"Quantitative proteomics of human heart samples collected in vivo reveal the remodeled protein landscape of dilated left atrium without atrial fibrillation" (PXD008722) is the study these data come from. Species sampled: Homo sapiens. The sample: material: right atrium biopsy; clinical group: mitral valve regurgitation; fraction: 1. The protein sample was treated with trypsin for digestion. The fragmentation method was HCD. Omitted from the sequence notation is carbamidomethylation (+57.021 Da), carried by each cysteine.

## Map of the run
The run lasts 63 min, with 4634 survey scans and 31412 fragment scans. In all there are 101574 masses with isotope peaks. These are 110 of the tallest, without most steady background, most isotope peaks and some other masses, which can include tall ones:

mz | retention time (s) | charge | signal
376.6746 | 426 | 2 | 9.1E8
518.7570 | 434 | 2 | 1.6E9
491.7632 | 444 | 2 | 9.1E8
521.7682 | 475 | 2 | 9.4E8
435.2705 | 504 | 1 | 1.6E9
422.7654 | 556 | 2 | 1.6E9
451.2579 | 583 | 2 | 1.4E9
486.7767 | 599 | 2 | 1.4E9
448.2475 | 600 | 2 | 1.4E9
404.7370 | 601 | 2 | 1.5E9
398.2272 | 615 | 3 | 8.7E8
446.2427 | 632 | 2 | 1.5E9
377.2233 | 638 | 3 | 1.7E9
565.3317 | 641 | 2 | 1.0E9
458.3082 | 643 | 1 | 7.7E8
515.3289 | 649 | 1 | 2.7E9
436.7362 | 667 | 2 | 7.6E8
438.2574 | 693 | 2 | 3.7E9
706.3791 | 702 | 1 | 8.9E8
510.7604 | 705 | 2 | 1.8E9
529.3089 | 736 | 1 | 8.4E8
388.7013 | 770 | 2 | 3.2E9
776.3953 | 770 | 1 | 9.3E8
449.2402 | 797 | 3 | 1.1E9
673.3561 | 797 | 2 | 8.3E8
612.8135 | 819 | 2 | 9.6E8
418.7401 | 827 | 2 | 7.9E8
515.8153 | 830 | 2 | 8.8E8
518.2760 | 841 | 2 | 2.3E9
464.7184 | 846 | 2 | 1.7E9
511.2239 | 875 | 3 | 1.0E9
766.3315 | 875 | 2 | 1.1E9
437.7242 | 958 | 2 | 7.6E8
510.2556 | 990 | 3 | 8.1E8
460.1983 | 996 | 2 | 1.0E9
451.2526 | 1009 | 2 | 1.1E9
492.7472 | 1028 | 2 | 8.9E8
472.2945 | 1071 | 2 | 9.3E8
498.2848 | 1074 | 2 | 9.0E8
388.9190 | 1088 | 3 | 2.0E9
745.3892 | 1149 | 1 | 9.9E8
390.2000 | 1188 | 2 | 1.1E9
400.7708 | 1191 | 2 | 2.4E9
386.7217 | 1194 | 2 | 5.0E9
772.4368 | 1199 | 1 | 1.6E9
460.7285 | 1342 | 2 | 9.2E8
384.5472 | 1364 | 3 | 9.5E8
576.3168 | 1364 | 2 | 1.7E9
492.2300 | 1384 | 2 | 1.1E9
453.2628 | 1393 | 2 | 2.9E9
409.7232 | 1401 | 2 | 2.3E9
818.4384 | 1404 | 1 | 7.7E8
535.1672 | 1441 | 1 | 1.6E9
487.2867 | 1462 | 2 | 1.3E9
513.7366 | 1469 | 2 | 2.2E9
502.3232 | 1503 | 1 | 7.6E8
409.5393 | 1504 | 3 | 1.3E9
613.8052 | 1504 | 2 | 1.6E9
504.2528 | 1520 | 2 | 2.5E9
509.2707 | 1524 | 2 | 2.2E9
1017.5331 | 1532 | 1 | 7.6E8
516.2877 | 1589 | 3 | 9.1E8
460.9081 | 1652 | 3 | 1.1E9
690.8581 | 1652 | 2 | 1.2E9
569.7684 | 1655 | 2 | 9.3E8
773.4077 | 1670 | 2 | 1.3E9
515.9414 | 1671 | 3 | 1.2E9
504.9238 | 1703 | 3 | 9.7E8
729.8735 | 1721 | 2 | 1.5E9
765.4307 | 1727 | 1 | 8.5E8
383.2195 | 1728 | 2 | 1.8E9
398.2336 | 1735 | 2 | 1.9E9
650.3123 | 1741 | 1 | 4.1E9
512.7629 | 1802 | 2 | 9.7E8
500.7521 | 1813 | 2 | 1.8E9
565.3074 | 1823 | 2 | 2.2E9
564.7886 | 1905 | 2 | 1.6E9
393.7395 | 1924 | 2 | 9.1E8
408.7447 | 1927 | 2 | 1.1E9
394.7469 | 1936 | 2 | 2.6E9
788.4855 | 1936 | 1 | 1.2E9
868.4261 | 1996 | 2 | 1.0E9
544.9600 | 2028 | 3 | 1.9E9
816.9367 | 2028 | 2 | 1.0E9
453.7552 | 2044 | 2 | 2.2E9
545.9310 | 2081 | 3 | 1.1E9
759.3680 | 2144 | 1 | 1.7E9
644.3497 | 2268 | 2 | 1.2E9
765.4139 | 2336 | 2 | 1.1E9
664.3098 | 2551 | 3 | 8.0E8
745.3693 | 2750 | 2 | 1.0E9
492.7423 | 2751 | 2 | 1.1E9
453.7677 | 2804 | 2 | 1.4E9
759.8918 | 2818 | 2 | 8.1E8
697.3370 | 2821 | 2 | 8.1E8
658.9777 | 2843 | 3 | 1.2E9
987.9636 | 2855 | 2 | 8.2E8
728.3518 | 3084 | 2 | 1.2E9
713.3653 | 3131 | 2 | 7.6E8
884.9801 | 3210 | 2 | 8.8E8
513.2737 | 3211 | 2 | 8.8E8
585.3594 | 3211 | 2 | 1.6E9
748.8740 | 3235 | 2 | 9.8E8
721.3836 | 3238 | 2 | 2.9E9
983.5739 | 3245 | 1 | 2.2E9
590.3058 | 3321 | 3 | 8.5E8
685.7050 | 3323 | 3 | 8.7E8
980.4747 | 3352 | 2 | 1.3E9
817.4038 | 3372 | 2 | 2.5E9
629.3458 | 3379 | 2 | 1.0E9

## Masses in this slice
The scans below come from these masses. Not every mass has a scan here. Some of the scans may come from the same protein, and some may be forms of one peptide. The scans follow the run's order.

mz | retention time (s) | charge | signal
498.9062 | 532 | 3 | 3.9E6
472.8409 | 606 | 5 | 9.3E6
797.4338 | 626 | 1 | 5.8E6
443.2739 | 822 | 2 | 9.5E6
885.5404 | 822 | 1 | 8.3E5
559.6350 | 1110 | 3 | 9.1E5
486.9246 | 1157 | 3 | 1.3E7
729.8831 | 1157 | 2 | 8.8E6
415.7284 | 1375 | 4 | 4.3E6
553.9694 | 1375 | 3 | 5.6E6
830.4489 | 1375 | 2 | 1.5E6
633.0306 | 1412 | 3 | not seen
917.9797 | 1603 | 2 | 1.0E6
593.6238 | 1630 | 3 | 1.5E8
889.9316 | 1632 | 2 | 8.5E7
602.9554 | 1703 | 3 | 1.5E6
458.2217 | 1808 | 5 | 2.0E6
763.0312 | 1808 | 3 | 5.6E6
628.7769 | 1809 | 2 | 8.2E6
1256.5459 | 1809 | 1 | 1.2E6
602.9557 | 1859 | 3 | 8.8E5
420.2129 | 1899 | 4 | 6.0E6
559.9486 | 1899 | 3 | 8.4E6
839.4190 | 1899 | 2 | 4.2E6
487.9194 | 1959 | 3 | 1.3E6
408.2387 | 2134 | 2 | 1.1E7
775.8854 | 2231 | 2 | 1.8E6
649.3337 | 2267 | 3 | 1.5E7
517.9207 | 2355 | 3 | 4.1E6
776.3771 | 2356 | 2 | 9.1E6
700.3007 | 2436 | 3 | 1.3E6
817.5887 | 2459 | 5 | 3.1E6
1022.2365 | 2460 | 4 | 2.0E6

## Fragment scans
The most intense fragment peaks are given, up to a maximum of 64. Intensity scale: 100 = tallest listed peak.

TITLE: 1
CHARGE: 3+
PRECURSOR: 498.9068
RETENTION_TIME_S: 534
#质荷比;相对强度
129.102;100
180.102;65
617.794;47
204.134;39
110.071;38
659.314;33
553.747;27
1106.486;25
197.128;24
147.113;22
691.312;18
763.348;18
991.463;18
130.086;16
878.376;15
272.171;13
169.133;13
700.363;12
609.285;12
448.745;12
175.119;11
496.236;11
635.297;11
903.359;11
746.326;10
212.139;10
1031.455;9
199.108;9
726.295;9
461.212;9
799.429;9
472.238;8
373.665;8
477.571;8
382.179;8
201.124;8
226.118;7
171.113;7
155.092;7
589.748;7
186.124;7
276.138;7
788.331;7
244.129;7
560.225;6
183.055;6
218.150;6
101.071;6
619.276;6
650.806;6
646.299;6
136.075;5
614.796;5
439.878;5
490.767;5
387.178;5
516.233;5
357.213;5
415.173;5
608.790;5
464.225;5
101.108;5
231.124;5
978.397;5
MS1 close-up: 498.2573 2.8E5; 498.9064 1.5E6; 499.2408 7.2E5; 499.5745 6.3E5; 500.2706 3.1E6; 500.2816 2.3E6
First choice: IM[Oxidation]KDLDQCRDGK, very high
From: Protein S100-A10 (S100A10, P60903)
Ions assigned: y1-H2O+ (129.102), y10++ (617.794), y2+ (204.134), y11-CH4SO++ (659.314), y9++ (553.747), y9+ (1106.486), b2-CH4SO+ (197.128), y1+ (147.113), y11++ (691.312), y6+ (763.348), y8+ (991.463), y1-NH3+ (130.086), y7+ (878.376), y10-NH3++ (609.285), y8++ (496.236), y5+ (635.297), y6-NH3+ (746.326), y11+++ (461.212), internal-KDLD (472.238), y6-NH3++ (373.665), prec-CH4SO+++ (477.571), y6++ (382.179), y2-H2O+ (186.124), internal-DQCR (560.225), Q immonium (101.071), internal-KDL (357.213), y10-H2O++ (608.790), K immonium (101.108)

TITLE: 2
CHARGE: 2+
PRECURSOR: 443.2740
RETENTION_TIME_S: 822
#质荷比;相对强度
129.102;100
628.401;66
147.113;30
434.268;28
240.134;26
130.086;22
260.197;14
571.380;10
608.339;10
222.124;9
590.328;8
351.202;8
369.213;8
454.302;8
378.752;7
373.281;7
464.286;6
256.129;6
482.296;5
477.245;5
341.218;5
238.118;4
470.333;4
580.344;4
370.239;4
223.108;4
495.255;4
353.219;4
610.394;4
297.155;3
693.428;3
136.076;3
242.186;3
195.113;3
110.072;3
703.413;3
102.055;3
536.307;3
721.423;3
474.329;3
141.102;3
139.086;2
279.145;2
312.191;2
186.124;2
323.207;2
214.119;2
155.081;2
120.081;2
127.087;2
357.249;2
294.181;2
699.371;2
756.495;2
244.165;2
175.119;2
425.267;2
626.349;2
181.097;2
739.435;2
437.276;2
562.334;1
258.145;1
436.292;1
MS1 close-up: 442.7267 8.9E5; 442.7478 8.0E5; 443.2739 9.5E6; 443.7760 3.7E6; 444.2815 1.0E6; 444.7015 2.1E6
First choice: EKGPTLLK, very high
From: Ribosome-binding protein 1 (RRBP1, Q9P2E9)
Ions assigned: y1-H2O+ (129.102), y6+ (628.401), y1+ (147.113), prec-H2O++ (434.268), b2-H2O+ (240.134), y1-NH3+ (130.086), y2+ (260.197), y5+ (571.380), b6-H2O+ (608.339), internal-GPTL (369.213), y7++ (378.752), y3+ (373.281), internal-GPT (256.129), internal-GPT-H2O (238.118), y7-NH3++ (370.239), b5-H2O+ (495.255), y6-H2O+ (610.394), b3-H2O+ (297.155), y2-H2O+ (242.186), a1+ (102.055), b7-H2O+ (721.423), y4+ (474.329), internal-PTL (312.191), internal-KG (186.124), internal-GP (155.081), internal-GP-CO (127.087), internal-PTL-H2O (294.181), y7+ (756.495), b6+ (626.349), b7+ (739.435), b2+ (258.145)

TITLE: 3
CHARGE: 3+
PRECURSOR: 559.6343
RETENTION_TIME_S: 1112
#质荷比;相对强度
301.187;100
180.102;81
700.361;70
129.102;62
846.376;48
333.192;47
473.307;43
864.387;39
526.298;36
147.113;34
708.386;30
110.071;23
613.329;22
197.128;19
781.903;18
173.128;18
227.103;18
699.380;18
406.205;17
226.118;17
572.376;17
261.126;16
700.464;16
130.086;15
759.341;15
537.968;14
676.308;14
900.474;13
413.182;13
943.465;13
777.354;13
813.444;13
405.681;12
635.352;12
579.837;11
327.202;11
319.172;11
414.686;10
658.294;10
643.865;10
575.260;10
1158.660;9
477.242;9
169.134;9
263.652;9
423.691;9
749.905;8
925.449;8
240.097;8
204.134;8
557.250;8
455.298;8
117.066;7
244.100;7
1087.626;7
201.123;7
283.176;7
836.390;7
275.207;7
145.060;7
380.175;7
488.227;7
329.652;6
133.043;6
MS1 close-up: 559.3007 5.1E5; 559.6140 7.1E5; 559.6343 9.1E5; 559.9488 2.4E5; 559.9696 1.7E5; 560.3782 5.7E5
First choice: LM[Oxidation]EQACNIKVPTKK as its M+1 isotope, very high
From: Rab GTPase-activating protein 1-like (RABGAP1L, Q5R372)
Ions assigned: y1-H2O+ (129.102), y4+ (473.307), y1+ (147.113), y12++ (708.386), b2-CH4SO+ (197.128), y13++ (781.903), y12-H2O++ (699.380), y5+ (572.376), b2+ (261.126), y6+ (700.464), y1-NH3+ (130.086), prec-CH4SO+++ (537.968), y11-NH3++ (635.352), y10++ (579.837), internal-PTK (327.202), y11++ (643.865), y10+ (1158.660), y13-CH4SO++ (749.905), y4-H2O+ (455.298), y9+ (1087.626), y2+ (275.207), C(cam) immonium (133.043)

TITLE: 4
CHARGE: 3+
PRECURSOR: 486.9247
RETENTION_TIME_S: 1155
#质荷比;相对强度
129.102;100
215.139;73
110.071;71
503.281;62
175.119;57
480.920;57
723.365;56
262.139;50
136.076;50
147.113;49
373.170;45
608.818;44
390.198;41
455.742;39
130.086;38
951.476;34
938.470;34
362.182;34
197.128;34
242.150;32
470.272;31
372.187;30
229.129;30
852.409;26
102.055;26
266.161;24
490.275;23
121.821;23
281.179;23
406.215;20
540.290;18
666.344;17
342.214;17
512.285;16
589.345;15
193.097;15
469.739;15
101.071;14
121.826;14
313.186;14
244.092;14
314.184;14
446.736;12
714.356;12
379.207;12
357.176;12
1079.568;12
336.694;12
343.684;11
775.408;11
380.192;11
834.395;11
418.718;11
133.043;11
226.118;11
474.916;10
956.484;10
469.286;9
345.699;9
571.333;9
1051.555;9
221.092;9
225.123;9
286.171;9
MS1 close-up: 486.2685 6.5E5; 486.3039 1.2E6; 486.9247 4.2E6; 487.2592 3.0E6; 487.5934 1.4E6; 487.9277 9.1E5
First choice: ELHKVEGYIQDK, very high
From: Oxysterol-binding protein-related protein 1 (OSBPL1A, Q9BXW6)
Ions assigned: y1-H2O+ (129.102), a2+ (215.139), H immonium (110.071), y4+ (503.281), prec-H2O+++ (480.920), y6+ (723.365), y2+ (262.139), Y immonium (136.076), y1+ (147.113), y3-NH3+ (373.170), y10++ (608.818), y3+ (390.198), y1-NH3+ (130.086), y8+ (951.476), b8-H2O+ (938.470), internal-IQ (242.150), y3-H2O+ (372.187), y7+ (852.409), a1+ (102.055), internal-HK (266.161), b4-H2O+ (490.275), y10+++ (406.215), y9++ (540.290), y5+ (666.344), b5-H2O+ (589.345), internal-GY-CO (193.097), b8-H2O++ (469.739), Q immonium (101.071), internal-QD (244.092), internal-IQD (357.176), y9+ (1079.568), b7-H2O+ (775.408), b3+ (380.192), y7-H2O+ (834.395), b8+ (956.484), b9-H2O+ (1051.555), internal-GY (221.092), b2-H2O+ (225.123)

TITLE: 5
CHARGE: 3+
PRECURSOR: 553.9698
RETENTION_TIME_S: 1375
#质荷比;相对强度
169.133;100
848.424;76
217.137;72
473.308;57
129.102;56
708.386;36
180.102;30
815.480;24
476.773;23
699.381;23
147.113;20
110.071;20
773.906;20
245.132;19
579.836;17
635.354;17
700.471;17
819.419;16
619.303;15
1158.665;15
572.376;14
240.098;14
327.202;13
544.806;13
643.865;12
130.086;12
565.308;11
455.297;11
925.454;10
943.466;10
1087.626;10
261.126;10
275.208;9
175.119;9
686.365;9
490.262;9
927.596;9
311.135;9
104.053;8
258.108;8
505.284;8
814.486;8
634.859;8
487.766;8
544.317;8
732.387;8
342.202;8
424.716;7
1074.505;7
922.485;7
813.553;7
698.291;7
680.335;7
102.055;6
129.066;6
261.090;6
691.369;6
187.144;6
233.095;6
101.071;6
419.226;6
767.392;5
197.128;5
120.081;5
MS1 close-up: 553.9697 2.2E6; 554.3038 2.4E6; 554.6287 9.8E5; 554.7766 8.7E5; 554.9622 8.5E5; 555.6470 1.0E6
First choice: LMEQACNIKVPTKK, very high
From: Rab GTPase-activating protein 1-like (RABGAP1L, Q5R372)
Ions assigned: internal-VP-CO (169.133), a2+ (217.137), y4+ (473.308), y1-H2O+ (129.102), y12++ (708.386), y12-H2O++ (699.381), y1+ (147.113), y13++ (773.906), b2+ (245.132), y10++ (579.836), y11-NH3++ (635.354), y6+ (700.471), y10+ (1158.665), y5+ (572.376), internal-EQ-H2O (240.098), internal-PTK (327.202), y11++ (643.865), y1-NH3+ (130.086), y4-H2O+ (455.297), y9+ (1087.626), y2+ (275.208), y8+ (927.596), M immonium (104.053), internal-EQ (258.108), y11-H2O++ (634.859), y9++ (544.317), y7+ (813.553), E immonium (102.055), internal-ME (261.090), internal-ME-CO (233.095), Q immonium (101.071), internal-VP (197.128)

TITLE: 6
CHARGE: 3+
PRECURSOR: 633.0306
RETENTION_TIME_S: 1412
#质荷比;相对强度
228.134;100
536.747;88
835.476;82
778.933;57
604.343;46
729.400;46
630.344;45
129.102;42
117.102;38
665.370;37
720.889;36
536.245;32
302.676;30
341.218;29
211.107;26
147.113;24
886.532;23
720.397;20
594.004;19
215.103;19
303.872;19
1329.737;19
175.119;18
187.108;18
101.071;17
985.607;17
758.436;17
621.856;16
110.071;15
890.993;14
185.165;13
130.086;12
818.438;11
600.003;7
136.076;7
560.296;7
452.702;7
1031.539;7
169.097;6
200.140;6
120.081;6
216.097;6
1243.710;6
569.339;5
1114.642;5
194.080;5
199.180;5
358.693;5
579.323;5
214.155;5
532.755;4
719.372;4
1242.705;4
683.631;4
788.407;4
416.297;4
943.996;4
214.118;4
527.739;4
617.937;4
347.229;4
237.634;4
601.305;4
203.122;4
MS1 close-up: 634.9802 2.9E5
First choice: VQLVQSGAEVKKPGESLK, very high
From: Immunoglobulin heavy variable 5-51 (IGHV5-51, A0A0C4DH38)
Ions assigned: b2+ (228.134), y16++ (835.476), y15++ (778.933), y14++ (729.400), y6+ (630.344), y1-H2O+ (129.102), y13++ (665.370), y14-NH3++ (720.889), b3+ (341.218), b2-NH3+ (211.107), y1+ (147.113), y8+ (886.532), y14-H2O++ (720.397), y13+ (1329.737), Q immonium (101.071), y9+ (985.607), y7+ (758.436), y12++ (621.856), y17-NH3++ (890.993), y1-NH3+ (130.086), y17+++ (600.003), a2+ (200.140), internal-QS (216.097), y12+ iso1 (1243.710), y10+ (1114.642), y12+ (1242.705), y3+ (347.229)

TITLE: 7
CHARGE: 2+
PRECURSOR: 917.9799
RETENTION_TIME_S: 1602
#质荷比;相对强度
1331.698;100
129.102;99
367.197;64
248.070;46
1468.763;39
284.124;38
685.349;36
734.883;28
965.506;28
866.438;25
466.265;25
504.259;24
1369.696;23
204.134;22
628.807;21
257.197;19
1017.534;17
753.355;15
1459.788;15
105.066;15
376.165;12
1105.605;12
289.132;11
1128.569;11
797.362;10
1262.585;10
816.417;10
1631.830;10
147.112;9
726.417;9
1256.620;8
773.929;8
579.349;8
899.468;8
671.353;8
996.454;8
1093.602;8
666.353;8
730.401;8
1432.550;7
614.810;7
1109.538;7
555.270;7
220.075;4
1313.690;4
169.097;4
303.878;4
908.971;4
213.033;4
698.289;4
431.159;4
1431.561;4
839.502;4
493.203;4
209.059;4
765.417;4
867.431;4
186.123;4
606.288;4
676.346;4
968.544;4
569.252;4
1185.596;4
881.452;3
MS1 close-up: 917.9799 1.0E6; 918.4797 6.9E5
First choice: SCKKPEHELFLVYGK, very high
From: Prolow-density lipoprotein receptor-related protein 1 (LRP1, Q07954)
Ions assigned: y11+ (1331.698), y1-H2O+ (129.102), y3+ (367.197), b2+ (248.070), b12+ (1468.763), b11++ (685.349), b12++ (734.883), y4+ (466.265), b4+ (504.259), b11+ (1369.696), y2+ (204.134), b10++ (628.807), internal-KK (257.197), internal-PEHELF (753.355), y12+ (1459.788), b3+ (376.165), y9+ (1105.605), internal-CK (289.132), b13++ (816.417), b13+ (1631.830), y1+ (147.112), y6+ (726.417), y5+ (579.349), b8+ (996.454), y11++ (666.353), y12++ (730.401), b9+ (1109.538), b9++ (555.270), a2+ (220.075), y11-H2O+ (1313.690), prec-H2O++ (908.971), y7+ (839.502), internal-PEHE (493.203), y2-H2O+ (186.123), internal-PEHEL (606.288), b11-H2O++ (676.346), y8+ (968.544)

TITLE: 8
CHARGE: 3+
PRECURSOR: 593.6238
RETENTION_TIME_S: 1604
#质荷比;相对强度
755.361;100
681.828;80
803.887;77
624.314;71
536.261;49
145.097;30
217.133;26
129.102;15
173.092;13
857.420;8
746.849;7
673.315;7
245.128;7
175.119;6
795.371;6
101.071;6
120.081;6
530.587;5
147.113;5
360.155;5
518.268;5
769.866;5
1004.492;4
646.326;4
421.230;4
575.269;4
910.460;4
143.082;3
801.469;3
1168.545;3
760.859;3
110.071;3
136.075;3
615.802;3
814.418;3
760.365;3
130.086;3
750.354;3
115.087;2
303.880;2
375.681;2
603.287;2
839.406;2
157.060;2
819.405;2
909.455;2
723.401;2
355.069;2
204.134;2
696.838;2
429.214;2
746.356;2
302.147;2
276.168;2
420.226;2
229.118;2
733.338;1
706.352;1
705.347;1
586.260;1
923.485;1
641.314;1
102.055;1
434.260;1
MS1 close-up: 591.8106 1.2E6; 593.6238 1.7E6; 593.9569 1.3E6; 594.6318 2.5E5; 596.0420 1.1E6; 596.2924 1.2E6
First choice: TAPFDSRFPNQNQTR, very high
From: Cytochrome c oxidase subunit 6B1 (COX6B1, P14854)
Ions assigned: y12++ (755.361), y11++ (681.828), y13++ (803.887), y10++ (624.314), y13+++ (536.261), a2+ (145.097), internal-PF-CO (217.133), b2+ (173.092), y7+ (857.420), y12-NH3++ (746.849), y11-NH3++ (673.315), internal-PF (245.128), y1+ (175.119), y13-NH3++ (795.371), Q immonium (101.071), F immonium (120.081), internal-PFD (360.155), y4+ (518.268), y8+ (1004.492), y5+ (646.326), y10-NH3++ (615.802), y6+ (760.365), internal-PFDSRF (750.354), internal-PFDSR (603.287), y14++ (839.406), y7++ (429.214), y12-H2O++ (746.356), y2+ (276.168)

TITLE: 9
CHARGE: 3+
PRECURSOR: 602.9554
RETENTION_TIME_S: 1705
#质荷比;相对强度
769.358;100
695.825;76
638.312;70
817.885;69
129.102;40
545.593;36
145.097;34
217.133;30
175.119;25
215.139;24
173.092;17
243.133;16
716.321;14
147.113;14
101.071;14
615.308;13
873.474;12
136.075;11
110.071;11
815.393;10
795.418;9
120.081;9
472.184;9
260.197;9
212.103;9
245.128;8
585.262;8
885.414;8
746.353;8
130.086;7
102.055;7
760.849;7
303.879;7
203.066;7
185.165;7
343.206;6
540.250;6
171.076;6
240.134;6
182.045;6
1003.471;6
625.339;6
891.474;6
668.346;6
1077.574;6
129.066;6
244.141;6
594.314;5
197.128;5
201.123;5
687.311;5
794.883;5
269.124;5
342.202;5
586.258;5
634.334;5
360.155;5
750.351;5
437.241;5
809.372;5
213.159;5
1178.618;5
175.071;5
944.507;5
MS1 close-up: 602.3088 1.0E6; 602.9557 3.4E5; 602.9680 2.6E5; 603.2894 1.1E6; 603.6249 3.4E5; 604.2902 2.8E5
First choice: TAPFDSRFPNQNQT[Formyl]R, very low
From: Cytochrome c oxidase subunit 6B1 (COX6B1, P14854), if the peptide is right
Ions assigned: y12++ (769.358), y11++ (695.825), y10++ (638.312), y13++ (817.885), y13+++ (545.593), a2+ (145.097), internal-PF-CO (217.133), y1+ (175.119), b2+ (173.092), Q immonium (101.071), F immonium (120.081), internal-PN (212.103), internal-PF (245.128), y7+ (885.414), y12-NH3++ (760.849), internal-DS (203.066), internal-SR (244.141), y11-NH3++ (687.311), internal-PFD (360.155), internal-PFDSRF (750.351), y13-NH3++ (809.372), internal-DS-CO (175.071)

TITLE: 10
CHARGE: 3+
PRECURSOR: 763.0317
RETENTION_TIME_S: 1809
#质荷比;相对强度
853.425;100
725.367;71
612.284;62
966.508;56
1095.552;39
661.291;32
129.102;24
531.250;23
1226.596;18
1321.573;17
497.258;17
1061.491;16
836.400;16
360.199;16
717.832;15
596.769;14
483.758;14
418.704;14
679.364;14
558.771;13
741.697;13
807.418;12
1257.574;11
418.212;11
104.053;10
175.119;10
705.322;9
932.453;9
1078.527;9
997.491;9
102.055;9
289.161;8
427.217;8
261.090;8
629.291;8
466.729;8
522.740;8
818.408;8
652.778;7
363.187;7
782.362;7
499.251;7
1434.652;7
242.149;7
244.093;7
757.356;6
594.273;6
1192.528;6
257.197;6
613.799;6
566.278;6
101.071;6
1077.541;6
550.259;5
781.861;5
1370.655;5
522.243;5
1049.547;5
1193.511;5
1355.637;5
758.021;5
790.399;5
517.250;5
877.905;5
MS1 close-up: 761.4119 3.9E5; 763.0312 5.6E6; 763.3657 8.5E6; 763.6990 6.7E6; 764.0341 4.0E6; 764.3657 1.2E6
First choice: KKM[Oxidation]EGDLNEMEIQLN[Deamidated]HANR, very high
From: Myosin-1 (MYH1, P12882) (or a close relative)
Ions assigned: y7+ (853.425), y6+ (725.367), y5+ (612.284), y8+ (966.508), y9+ (1095.552), b11++ (661.291), b2++ (129.102), b9++ (531.250), y10+ (1226.596), b11+ (1321.573), y4+ (497.258), b9+ (1061.491), y7-NH3+ (836.400), y3+ (360.199), b12++ (717.832), b10++ (596.769), y8++ (483.758), y7-NH3++ (418.704), prec-CH4SO+++ (741.697), b11-CH4SO+ (1257.574), M immonium (104.053), y1+ (175.119), b6+ (705.322), b8+ (932.453), y9-NH3+ (1078.527), b9-CH4SO+ (997.491), E immonium (102.055), y2+ (289.161), y7++ (427.217), internal-EM (261.090), b8++ (466.729), b9-NH3++ (522.740), b7+ (818.408), b11-NH3++ (652.778), y6++ (363.187), b13++ iso1 (782.362), b12+ (1434.652), internal-IQ (242.149), internal-NE (244.093), prec-NH3+++ (757.356), b10+ (1192.528), b2+ (257.197), y10++ (613.799), Q immonium (101.071), y9-H2O+ (1077.541), b13++ (781.861), b12-CH4SO+ (1370.655), b9-H2O++ (522.243), y11+ (1355.637), y15++ (877.905)

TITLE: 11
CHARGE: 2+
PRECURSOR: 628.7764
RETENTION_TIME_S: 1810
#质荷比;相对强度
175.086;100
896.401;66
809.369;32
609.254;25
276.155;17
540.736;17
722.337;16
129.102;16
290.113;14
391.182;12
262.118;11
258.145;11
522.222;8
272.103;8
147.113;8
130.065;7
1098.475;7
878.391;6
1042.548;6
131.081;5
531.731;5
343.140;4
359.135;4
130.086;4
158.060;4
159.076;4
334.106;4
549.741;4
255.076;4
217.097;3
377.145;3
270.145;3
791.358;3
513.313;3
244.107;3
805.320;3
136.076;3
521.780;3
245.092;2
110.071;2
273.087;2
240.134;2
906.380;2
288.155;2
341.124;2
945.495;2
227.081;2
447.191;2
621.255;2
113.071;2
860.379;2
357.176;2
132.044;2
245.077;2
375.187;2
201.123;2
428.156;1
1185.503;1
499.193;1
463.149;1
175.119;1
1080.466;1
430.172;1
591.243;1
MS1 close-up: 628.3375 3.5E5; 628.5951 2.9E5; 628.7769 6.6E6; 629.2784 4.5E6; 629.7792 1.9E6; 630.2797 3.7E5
First choice: ASW[Oxidation]SSLSMDEK, high
From: Cytochrome c oxidase subunit 4 isoform 1, mitochondrial (COX4I1, P13073)
Ions assigned: y8+ (896.401), y7+ (809.369), y5+ (609.254), y2+ (276.155), y9-H2O++ (540.736), y6+ (722.337), y1-H2O+ (129.102), internal-SW[Oxidation] (290.113), y3+ (391.182), internal-SW[Oxidation]-CO (262.118), y2-H2O+ (258.145), y4+ (522.222), internal-SW[Oxidation]-H2O (272.103), y1+ (147.113), y9+ (1098.475), y8-H2O+ (878.391), a2+ (131.081), b3-H2O+ (343.140), internal-SW[Oxidation]S-H2O (359.135), y1-NH3+ (130.086), b2+ (159.076), internal-SMD (334.106), y9++ (549.741), internal-SW[Oxidation]S (377.145), internal-SSL-H2O (270.145), y7-H2O+ (791.358), internal-SSL (288.155), internal-LSMD (447.191), internal-DE (245.077), internal-SSLS (375.187), internal-SL (201.123), y10+ (1185.503), internal-SMDE (463.149), y9-H2O+ (1080.466), b4-H2O+ (430.172), y5-H2O+ (591.243)

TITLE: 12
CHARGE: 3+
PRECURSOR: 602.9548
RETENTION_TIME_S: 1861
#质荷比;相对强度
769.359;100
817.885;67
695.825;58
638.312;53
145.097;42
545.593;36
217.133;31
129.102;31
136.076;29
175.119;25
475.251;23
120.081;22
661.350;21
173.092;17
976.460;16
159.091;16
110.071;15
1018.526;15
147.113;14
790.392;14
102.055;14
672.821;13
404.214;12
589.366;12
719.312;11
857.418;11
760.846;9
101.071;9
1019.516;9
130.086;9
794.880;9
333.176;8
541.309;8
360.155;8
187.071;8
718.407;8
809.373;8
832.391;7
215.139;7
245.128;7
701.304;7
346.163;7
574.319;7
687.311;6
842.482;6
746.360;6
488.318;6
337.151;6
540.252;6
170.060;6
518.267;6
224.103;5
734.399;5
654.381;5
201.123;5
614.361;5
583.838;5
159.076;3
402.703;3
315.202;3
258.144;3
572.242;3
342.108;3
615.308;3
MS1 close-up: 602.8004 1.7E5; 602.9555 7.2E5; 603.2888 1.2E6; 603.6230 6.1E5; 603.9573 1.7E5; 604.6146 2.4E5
Compared with scan 8, this peptide measures about 27.99 Da heavier. The peaks in common include that scan's b2+, y1+, y4+ and y7+. Shifted by that mass, divided by the ion's charge: scan 8's y10++ to 638.312, y11++ to 695.825, y12++ to 769.359, y13++ to 817.885, y13+++ to 545.593.
First choice: TAPFDS[Formyl]RFPNQNQTR, high
From: Cytochrome c oxidase subunit 6B1 (COX6B1, P14854)
Ions assigned: y12++ (769.359), y13++ (817.885), y11++ (695.825), y10++ (638.312), a2+ (145.097), y13+++ (545.593), internal-PF-CO (217.133), y1+ (175.119), F immonium (120.081), b2+ (173.092), y7+ (857.418), y12-NH3++ (760.846), Q immonium (101.071), internal-PFD (360.155), y13-NH3++ (809.373), internal-PF (245.128), y11-NH3++ (687.311), y4+ (518.267)

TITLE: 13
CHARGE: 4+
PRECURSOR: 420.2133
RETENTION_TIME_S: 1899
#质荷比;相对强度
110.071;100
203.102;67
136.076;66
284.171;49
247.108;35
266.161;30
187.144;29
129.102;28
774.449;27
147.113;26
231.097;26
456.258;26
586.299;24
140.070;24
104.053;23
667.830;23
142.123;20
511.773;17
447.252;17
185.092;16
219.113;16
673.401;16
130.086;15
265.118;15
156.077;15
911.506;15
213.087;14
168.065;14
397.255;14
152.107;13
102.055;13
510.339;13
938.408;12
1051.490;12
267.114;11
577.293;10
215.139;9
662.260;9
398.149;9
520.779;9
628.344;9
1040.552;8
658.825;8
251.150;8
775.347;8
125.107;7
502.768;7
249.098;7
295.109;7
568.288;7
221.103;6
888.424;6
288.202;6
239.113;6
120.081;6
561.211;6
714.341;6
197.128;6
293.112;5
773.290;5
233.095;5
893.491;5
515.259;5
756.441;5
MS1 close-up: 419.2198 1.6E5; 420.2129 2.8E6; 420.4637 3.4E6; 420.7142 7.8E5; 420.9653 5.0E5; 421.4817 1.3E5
First choice: LTEYMEHTYLIHK, very high
From: Oxysterol-binding protein-related protein 1 (OSBPL1A, Q9BXW6)
Ions assigned: H immonium (110.071), internal-TE-CO (203.102), Y immonium (136.076), y2+ (284.171), internal-TY-H2O (247.108), y2-H2O+ (266.161), a2+ (187.144), y1-H2O+ (129.102), y6+ (774.449), y1+ (147.113), internal-TE (231.097), y7++ (456.258), y9++ (586.299), M immonium (104.053), y10++ (667.830), y8-H2O++ (511.773), y7-H2O++ (447.252), y5+ (673.401), y1-NH3+ (130.086), internal-TY (265.118), y7+ (911.506), internal-TE-H2O (213.087), y3+ (397.255), E immonium (102.055), y4+ (510.339), internal-YM-CO (267.114), y9-H2O++ (577.293), b2+ (215.139), internal-MEH (398.149), y8++ (520.779), y8+ (1040.552), y10-H2O++ (658.825), internal-IH (251.150), internal-YM (295.109), internal-HT-H2O (221.103), internal-HT (239.113), internal-YMEH (561.211), b2-H2O+ (197.128), internal-EY (293.112), y7-H2O+ (893.491), internal-HTYL (515.259), y6-H2O+ (756.441)

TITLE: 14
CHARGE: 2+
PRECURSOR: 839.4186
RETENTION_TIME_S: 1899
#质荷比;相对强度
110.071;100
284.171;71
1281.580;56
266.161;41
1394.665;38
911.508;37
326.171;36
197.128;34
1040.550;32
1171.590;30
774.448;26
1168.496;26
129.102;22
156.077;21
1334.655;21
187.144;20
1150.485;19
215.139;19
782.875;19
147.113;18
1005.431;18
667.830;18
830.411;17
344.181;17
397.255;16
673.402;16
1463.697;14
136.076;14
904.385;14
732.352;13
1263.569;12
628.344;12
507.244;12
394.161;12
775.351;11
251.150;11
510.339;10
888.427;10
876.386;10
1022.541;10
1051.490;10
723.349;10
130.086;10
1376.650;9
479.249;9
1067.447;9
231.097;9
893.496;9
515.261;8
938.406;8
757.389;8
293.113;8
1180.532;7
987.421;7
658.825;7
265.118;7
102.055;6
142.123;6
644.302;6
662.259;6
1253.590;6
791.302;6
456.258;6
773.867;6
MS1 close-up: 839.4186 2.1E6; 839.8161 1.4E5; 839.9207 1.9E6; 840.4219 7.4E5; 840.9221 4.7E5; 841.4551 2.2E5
The same neutral mass as scan 13, at another charge and at about the same time. The peaks in common include scan 13's y3+, y4+, y5+, y6+, y7+, y7++, y8+ and y10++.
First choice: LTEYMEHTYLIHK, very high
From: Oxysterol-binding protein-related protein 1 (OSBPL1A, Q9BXW6)
Ions assigned: H immonium (110.071), y2+ (284.171), b10+ (1281.580), y2-H2O+ (266.161), b11+ (1394.665), y7+ (911.508), b3-H2O+ (326.171), b2-H2O+ (197.128), y8+ (1040.550), y9+ (1171.590), y6+ (774.448), b9+ (1168.496), y1-H2O+ (129.102), y10+ (1334.655), a2+ (187.144), b9-H2O+ (1150.485), b2+ (215.139), y12++ (782.875), y1+ (147.113), b8+ (1005.431), y10++ (667.830), prec-H2O++ (830.411), b3+ (344.181), y3+ (397.255), y5+ (673.402), y11+ (1463.697), Y immonium (136.076), b7+ (904.385), y11++ (732.352), b10-H2O+ (1263.569), b4+ (507.244), internal-TEY (394.161), internal-IH (251.150), y4+ (510.339), a7+ (876.386), y8-H2O+ (1022.541), y11-H2O++ (723.349), y1-NH3+ (130.086), b11-H2O+ (1376.650), a4+ (479.249), internal-TE (231.097), y7-H2O+ (893.496), internal-HTYL (515.261), internal-EY (293.113), b8-H2O+ (987.421), y10-H2O++ (658.825), internal-TY (265.118), E immonium (102.055), a10+ (1253.590), y7++ (456.258), y12-H2O++ (773.867)

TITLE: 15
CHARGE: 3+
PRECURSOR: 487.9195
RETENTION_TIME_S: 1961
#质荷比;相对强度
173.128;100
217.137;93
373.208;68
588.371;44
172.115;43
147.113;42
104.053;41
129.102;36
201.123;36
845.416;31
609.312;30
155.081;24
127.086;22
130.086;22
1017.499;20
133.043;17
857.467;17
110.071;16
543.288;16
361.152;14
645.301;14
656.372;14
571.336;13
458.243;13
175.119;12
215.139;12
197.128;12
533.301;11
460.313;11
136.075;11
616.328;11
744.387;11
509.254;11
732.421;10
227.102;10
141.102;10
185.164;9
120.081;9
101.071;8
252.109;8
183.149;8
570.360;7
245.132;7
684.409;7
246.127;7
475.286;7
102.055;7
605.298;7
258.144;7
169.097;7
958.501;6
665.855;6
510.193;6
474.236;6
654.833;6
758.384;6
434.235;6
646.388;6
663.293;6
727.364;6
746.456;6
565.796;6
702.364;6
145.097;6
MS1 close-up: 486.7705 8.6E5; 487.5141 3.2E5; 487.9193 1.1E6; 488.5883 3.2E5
First choice: MISLCLQKDPEK, very high
From: Serine/threonine-protein kinase OSR1 (OXSR1, O95747)
Ions assigned: a2+ (217.137), y3+ (373.208), y1+ (147.113), M immonium (104.053), y1-H2O+ (129.102), y10++ (609.312), y1-NH3+ (130.086), y8+ (1017.499), C(cam) immonium (133.043), y7+ (857.467), internal-SLC (361.152), y5+ (616.328), y6+ (744.387), y8++ (509.254), Q immonium (101.071), b2+ (245.132), E immonium (102.055), y2-H2O+ (258.144), y11++ (665.855), internal-ISLC (474.236), y6-NH3+ (727.364), y9++ (565.796)

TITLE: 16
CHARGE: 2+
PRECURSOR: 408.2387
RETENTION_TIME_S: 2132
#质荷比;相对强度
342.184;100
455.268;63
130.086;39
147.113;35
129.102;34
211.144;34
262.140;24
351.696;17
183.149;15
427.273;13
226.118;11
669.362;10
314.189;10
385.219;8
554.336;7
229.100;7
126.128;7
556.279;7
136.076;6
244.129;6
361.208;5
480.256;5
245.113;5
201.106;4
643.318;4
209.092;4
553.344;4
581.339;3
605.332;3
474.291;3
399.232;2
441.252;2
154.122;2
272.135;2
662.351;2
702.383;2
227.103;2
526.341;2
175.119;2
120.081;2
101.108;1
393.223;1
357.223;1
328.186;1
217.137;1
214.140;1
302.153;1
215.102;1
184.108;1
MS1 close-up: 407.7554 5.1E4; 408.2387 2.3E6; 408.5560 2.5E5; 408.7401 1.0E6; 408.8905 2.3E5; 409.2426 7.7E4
First choice: none found

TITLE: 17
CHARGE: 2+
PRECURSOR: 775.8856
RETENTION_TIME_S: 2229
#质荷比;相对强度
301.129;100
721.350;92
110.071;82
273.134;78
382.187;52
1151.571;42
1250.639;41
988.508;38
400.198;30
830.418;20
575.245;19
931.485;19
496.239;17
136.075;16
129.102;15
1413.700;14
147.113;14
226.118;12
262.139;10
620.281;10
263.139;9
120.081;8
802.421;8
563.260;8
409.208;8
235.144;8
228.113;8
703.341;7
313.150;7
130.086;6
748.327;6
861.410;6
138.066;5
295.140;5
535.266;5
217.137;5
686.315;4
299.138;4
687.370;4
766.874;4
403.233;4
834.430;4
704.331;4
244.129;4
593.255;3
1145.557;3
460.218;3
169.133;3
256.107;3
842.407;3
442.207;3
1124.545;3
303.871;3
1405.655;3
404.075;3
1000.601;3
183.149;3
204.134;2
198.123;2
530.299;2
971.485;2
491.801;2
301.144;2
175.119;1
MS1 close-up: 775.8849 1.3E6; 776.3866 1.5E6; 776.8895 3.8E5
First choice: HYVYGPLPQSFDK, very high
From: Cytochrome c oxidase subunit 4 isoform 1, mitochondrial (COX4I1, P13073)
Ions assigned: b2+ (301.129), y6+ (721.350), H immonium (110.071), a2+ (273.134), b3-H2O+ (382.187), y10+ (1151.571), y11+ (1250.639), y9+ (988.508), b3+ (400.198), b7+ (830.418), internal-PQSFD (575.245), y8+ (931.485), y4+ (496.239), Y immonium (136.075), y1-H2O+ (129.102), y12+ (1413.700), y1+ (147.113), internal-PQ (226.118), y2+ (262.139), b5+ (620.281), internal-YV (263.139), F immonium (120.081), a7+ (802.421), b4+ (563.260), y3+ (409.208), internal-YV-CO (235.144), y6-H2O+ (703.341), internal-PQS (313.150), y1-NH3+ (130.086), internal-PQS-H2O (295.140), a4+ (535.266), prec-H2O++ (766.874), y7+ (834.430), y2-H2O+ (244.129), internal-PQSF (460.218), b10-H2O+ (1124.545), internal-PQ-CO (198.123), y9-NH3+ (971.485)

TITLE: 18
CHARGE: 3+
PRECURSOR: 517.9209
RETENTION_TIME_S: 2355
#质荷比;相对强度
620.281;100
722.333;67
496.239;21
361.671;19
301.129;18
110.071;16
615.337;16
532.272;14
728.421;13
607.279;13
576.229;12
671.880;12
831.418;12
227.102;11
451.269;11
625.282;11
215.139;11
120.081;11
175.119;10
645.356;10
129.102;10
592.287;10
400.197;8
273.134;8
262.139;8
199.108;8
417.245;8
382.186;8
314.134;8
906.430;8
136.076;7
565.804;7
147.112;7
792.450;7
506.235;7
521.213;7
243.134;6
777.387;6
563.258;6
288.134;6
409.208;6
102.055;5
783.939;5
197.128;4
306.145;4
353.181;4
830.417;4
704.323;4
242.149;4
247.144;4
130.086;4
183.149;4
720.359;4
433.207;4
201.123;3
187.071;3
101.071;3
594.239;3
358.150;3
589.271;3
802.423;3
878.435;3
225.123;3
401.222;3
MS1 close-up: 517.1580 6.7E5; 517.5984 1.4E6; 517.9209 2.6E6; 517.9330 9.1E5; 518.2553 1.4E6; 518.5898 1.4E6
Compared with scan 17, the neutral mass is about 0.98 Da heavier. Shared peaks include that scan's b3+, b4+, b5+, b7+, y1+, y2+, y3+ and y4+. Shifted by that mass: that scan's y6+ to 722.333.
First choice: HYVYGPLPQ[Deamidated]SFDK, very high
From: Cytochrome c oxidase subunit 4 isoform 1, mitochondrial (COX4I1, P13073)
Ions assigned: b5+ (620.281), y6+ (722.333), y4+ (496.239), y6++ (361.671), b2+ (301.129), H immonium (110.071), internal-PQ[Deamidated]SFD (576.229), internal-PQ[Deamidated] (227.102), y5+ (625.282), F immonium (120.081), y1-H2O+ (129.102), a5+ (592.287), b3+ (400.197), a2+ (273.134), y2+ (262.139), internal-PQ[Deamidated]-CO (199.108), b3-H2O+ (382.186), internal-PQ[Deamidated]S (314.134), Y immonium (136.076), y1+ (147.112), b4+ (563.258), y3+ (409.208), b7+ (830.417), y6-H2O+ (704.323), y1-NH3+ (130.086), a7+ (802.423)

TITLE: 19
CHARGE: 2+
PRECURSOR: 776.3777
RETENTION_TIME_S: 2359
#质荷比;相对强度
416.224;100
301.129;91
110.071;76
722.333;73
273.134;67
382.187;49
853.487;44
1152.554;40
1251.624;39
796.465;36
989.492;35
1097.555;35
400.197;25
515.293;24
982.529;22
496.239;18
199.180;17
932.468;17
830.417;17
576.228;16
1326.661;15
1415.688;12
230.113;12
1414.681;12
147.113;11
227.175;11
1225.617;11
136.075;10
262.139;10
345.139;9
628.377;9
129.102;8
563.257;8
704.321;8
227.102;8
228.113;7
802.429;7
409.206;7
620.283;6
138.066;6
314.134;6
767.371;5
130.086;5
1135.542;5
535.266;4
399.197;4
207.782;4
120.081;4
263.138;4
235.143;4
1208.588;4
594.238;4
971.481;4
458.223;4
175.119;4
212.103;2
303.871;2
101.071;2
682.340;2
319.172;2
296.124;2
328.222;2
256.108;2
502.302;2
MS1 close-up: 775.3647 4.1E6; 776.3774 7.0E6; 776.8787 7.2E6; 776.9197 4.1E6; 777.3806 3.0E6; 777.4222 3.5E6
The same neutral mass as scan 18, at another charge and at about the same time. Shared peaks include that scan's b4+, b5+, b7+, y1+, y2+, y3+, y4+ and y6+.
First choice: HYVYGPLPQ[Deamidated]SFDK, very high
From: Cytochrome c oxidase subunit 4 isoform 1, mitochondrial (COX4I1, P13073)
Ions assigned: b2+ (301.129), H immonium (110.071), y6+ (722.333), a2+ (273.134), b3-H2O+ (382.187), y10+ (1152.554), y11+ (1251.624), y9+ (989.492), b3+ (400.197), y4+ (496.239), y8+ (932.468), b7+ (830.417), internal-PQ[Deamidated]SFD (576.228), y12+ iso1 (1415.688), y12+ (1414.681), y1+ (147.113), Y immonium (136.075), y2+ (262.139), y1-H2O+ (129.102), b4+ (563.257), y6-H2O+ (704.321), internal-PQ[Deamidated] (227.102), a7+ (802.429), y3+ (409.206), b5+ (620.283), internal-PQ[Deamidated]S (314.134), prec-H2O++ (767.371), y1-NH3+ (130.086), a4+ (535.266), F immonium (120.081), internal-YV (263.138), internal-YV-CO (235.143), y9-H2O+ (971.481), y8-NH3++ (458.223), internal-PQ[Deamidated]S-H2O (296.124)

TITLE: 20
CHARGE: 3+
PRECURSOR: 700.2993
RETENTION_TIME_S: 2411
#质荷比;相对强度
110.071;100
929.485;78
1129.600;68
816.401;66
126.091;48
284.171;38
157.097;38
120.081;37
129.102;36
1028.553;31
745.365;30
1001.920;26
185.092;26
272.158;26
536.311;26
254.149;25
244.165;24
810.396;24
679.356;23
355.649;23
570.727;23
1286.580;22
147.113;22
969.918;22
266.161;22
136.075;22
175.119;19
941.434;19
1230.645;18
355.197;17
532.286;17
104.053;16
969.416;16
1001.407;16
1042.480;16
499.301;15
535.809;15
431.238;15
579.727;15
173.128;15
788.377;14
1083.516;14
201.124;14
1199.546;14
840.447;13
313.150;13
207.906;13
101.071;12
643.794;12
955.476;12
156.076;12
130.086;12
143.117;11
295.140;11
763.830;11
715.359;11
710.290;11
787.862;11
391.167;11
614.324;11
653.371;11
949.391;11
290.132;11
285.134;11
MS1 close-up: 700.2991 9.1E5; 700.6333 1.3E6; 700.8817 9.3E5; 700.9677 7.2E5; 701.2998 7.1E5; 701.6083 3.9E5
First choice: PSQMEHAM[Oxidation]ETMMFTFHK, very high
From: Protein S100-A10 (S100A10, P60903)
Ions assigned: H immonium (110.071), y2+ (284.171), a2+ (157.097), F immonium (120.081), y1-H2O+ (129.102), b2+ (185.092), y6+ (810.396), y5+ (679.356), b6++ (355.649), b10-H2O++ (570.727), y1+ (147.113), y16-CH4SO++ iso1 (969.918), y2-H2O+ (266.161), y7+ (941.434), y4+ (532.286), M immonium (104.053), y16-CH4SO++ (969.416), y16++ (1001.407), y8+ (1042.480), y3+ (431.238), b10++ (579.727), b3+ (313.150), Q immonium (101.071), y1-NH3+ (130.086), b3-H2O+ (295.140), y12++ (763.830), b6+ (710.290), b7++ (391.167), y15-NH3++ (949.391)

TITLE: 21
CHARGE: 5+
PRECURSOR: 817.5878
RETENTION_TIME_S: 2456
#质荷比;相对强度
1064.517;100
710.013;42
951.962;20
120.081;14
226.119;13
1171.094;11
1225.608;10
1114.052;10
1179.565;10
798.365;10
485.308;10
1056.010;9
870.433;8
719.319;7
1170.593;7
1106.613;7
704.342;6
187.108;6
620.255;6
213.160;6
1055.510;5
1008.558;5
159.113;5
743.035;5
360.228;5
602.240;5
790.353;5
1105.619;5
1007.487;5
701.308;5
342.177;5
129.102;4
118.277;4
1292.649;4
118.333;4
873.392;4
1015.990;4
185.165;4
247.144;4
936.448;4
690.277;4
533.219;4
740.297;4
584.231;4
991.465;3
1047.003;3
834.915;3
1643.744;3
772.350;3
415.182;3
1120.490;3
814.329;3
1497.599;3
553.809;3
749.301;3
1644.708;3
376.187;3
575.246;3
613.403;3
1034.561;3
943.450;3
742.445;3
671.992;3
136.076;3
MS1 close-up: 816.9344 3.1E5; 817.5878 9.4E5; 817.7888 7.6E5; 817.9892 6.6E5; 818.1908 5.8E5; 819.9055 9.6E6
First choice: VSGSSDSVATM[Oxidation]NSEEFVLVPQYADDNSTKHEEKPQLK as its M+1 isotope, high
From: Rab GTPase-activating protein 1-like (RABGAP1L, Q5R372)
Ions assigned: y18++ (1064.517), y18+++ (710.013), y16++ (951.962), F immonium (120.081), b3-H2O+ (226.119), y20++ iso1 (1171.094), y19++ (1114.052), y4+ (485.308), y18-NH3++ (1056.010), y15++ (870.433), b8+ (719.319), y20++ (1170.593), b2+ (187.108), b7+ (620.255), internal-VL (213.160), y18-H2O++ (1055.510), a2+ (159.113), y19+++ (743.035), internal-FVL (360.228), b7-H2O+ (602.240), b9+ (790.353), y17-NH3++ (1007.487), b8-H2O+ (701.308), y1-H2O+ (129.102), b10-H2O+ (873.392), y17++ (1015.990), internal-VL-CO (185.165), internal-FV (247.144), internal-PQYADD (690.277), b6+ (533.219), y14++ (834.915), b9-H2O+ (772.350), b15+ (1497.599), internal-EFV (376.187), internal-PQYAD (575.246), y5+ (613.403), y16-NH3++ (943.450), y6+ (742.445), Y immonium (136.076)

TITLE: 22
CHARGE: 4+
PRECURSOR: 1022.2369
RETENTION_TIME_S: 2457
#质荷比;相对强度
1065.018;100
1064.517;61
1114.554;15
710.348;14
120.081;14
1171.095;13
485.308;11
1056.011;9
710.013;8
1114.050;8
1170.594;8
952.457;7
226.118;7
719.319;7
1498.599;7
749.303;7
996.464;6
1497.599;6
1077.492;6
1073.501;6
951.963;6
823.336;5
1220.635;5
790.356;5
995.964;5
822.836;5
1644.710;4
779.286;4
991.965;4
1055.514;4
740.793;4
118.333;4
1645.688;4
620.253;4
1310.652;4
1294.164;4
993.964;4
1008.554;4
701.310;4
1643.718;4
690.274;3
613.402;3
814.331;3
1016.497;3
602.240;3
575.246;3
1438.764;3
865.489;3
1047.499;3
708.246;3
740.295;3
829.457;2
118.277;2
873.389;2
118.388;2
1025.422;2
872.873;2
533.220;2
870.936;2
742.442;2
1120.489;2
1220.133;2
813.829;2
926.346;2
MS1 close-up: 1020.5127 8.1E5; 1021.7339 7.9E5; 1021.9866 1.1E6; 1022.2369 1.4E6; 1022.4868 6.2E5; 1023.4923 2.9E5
First choice: VSGSSDSVATM[Oxidation]NSEEFVLVPQYADDNSTKHEEKPQLK as its M+3 isotope, high
From: Rab GTPase-activating protein 1-like (RABGAP1L, Q5R372)
Ions assigned: y18++ iso1 (1065.018), y18++ (1064.517), y19++ iso1 (1114.554), y18+++ iso1 (710.348), F immonium (120.081), y20++ iso1 (1171.095), y4+ (485.308), y18-NH3++ (1056.011), y18+++ (710.013), y19++ (1114.050), y20++ (1170.594), y16++ iso1 (952.457), b3-H2O+ (226.118), b8+ (719.319), b15+ iso1 (1498.599), b15+ (1497.599), y16++ (951.963), y21++ iso1 (1220.635), b9+ (790.356), y18-H2O++ (1055.514), b7+ (620.253), y8+ (1008.554), b8-H2O+ (701.310), internal-PQYADD (690.274), y5+ (613.402), b7-H2O+ (602.240), internal-PQYAD (575.246), y12+ (1438.764), b10-H2O+ (873.389), b6+ (533.220), y6+ (742.442), y21++ (1220.133)

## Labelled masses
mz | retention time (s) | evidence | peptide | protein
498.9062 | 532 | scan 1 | IM[Oxidation]KDLDQCRDGK | S100A10
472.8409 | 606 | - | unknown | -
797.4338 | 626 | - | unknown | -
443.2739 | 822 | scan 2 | EKGPTLLK | RRBP1
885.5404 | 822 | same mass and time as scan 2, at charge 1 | EKGPTLLK | RRBP1
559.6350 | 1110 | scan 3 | LM[Oxidation]EQACNIKVPTKK as its M+1 isotope | RABGAP1L
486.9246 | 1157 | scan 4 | ELHKVEGYIQDK | OSBPL1A
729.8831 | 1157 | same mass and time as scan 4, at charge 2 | ELHKVEGYIQDK | OSBPL1A
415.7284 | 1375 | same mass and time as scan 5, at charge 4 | LMEQACNIKVPTKK | RABGAP1L
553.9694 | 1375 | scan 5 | LMEQACNIKVPTKK | RABGAP1L
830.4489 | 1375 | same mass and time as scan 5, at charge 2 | LMEQACNIKVPTKK | RABGAP1L
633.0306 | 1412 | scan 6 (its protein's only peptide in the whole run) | VQLVQSGAEVKKPGESLK | IGHV5-51 (rests on one peptide)
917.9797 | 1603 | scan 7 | SCKKPEHELFLVYGK | LRP1
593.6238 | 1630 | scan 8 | TAPFDSRFPNQNQTR | COX6B1
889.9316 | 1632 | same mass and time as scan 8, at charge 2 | TAPFDSRFPNQNQTR | COX6B1
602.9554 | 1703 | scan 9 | TAPFDSRFPNQNQT[Formyl]R (only a guess) | COX6B1, if the peptide is right
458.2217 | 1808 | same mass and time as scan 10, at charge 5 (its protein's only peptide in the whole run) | KKM[Oxidation]EGDLNEMEIQLN[Deamidated]HANR | MYH1 (or a close relative) (rests on one peptide)
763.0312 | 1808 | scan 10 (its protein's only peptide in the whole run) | KKM[Oxidation]EGDLNEMEIQLN[Deamidated]HANR | MYH1 (or a close relative) (rests on one peptide)
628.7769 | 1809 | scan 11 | ASW[Oxidation]SSLSMDEK | COX4I1
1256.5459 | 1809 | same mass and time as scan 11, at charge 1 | ASW[Oxidation]SSLSMDEK | COX4I1
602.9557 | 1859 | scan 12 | TAPFDS[Formyl]RFPNQNQTR | COX6B1
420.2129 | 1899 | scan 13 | LTEYMEHTYLIHK | OSBPL1A
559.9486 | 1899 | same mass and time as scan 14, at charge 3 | LTEYMEHTYLIHK | OSBPL1A
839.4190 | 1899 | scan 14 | LTEYMEHTYLIHK | OSBPL1A
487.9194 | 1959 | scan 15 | MISLCLQKDPEK | OXSR1
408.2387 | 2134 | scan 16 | unknown | -
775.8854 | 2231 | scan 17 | HYVYGPLPQSFDK | COX4I1
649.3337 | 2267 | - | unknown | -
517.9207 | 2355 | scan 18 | HYVYGPLPQ[Deamidated]SFDK | COX4I1
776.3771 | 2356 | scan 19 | HYVYGPLPQ[Deamidated]SFDK | COX4I1
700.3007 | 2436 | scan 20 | PSQMEHAM[Oxidation]ETMMFTFHK | S100A10
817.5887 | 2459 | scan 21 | VSGSSDSVATM[Oxidation]NSEEFVLVPQYADDNSTKHEEKPQLK as its M+1 isotope | RABGAP1L
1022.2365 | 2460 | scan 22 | VSGSSDSVATM[Oxidation]NSEEFVLVPQYADDNSTKHEEKPQLK as its M+3 isotope | RABGAP1L

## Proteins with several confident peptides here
- Scans 1 and 20: 2 peptides of Protein S100-A10 (S100A10, P60903). These scans cover residues 2-18 and 55-66 of its 97 residues.
- Scans 3, 5, 21 and 22: 2 peptides of Rab GTPase-activating protein 1-like (RABGAP1L, Q5R372). These scans cover residues 10-46 and 772-785 of its 815 residues.
- Scans 4, 13 and 14: 2 peptides of Oxysterol-binding protein-related protein 1 (OSBPL1A, Q9BXW6). These scans cover residues 580-592 and 752-763 of its 950 residues.
- Scans 11, 17, 18 and 19: 2 peptides of Cytochrome c oxidase subunit 4 isoform 1, mitochondrial (COX4I1, P13073). These scans cover residues 68-78 and 123-135 of its 169 residues.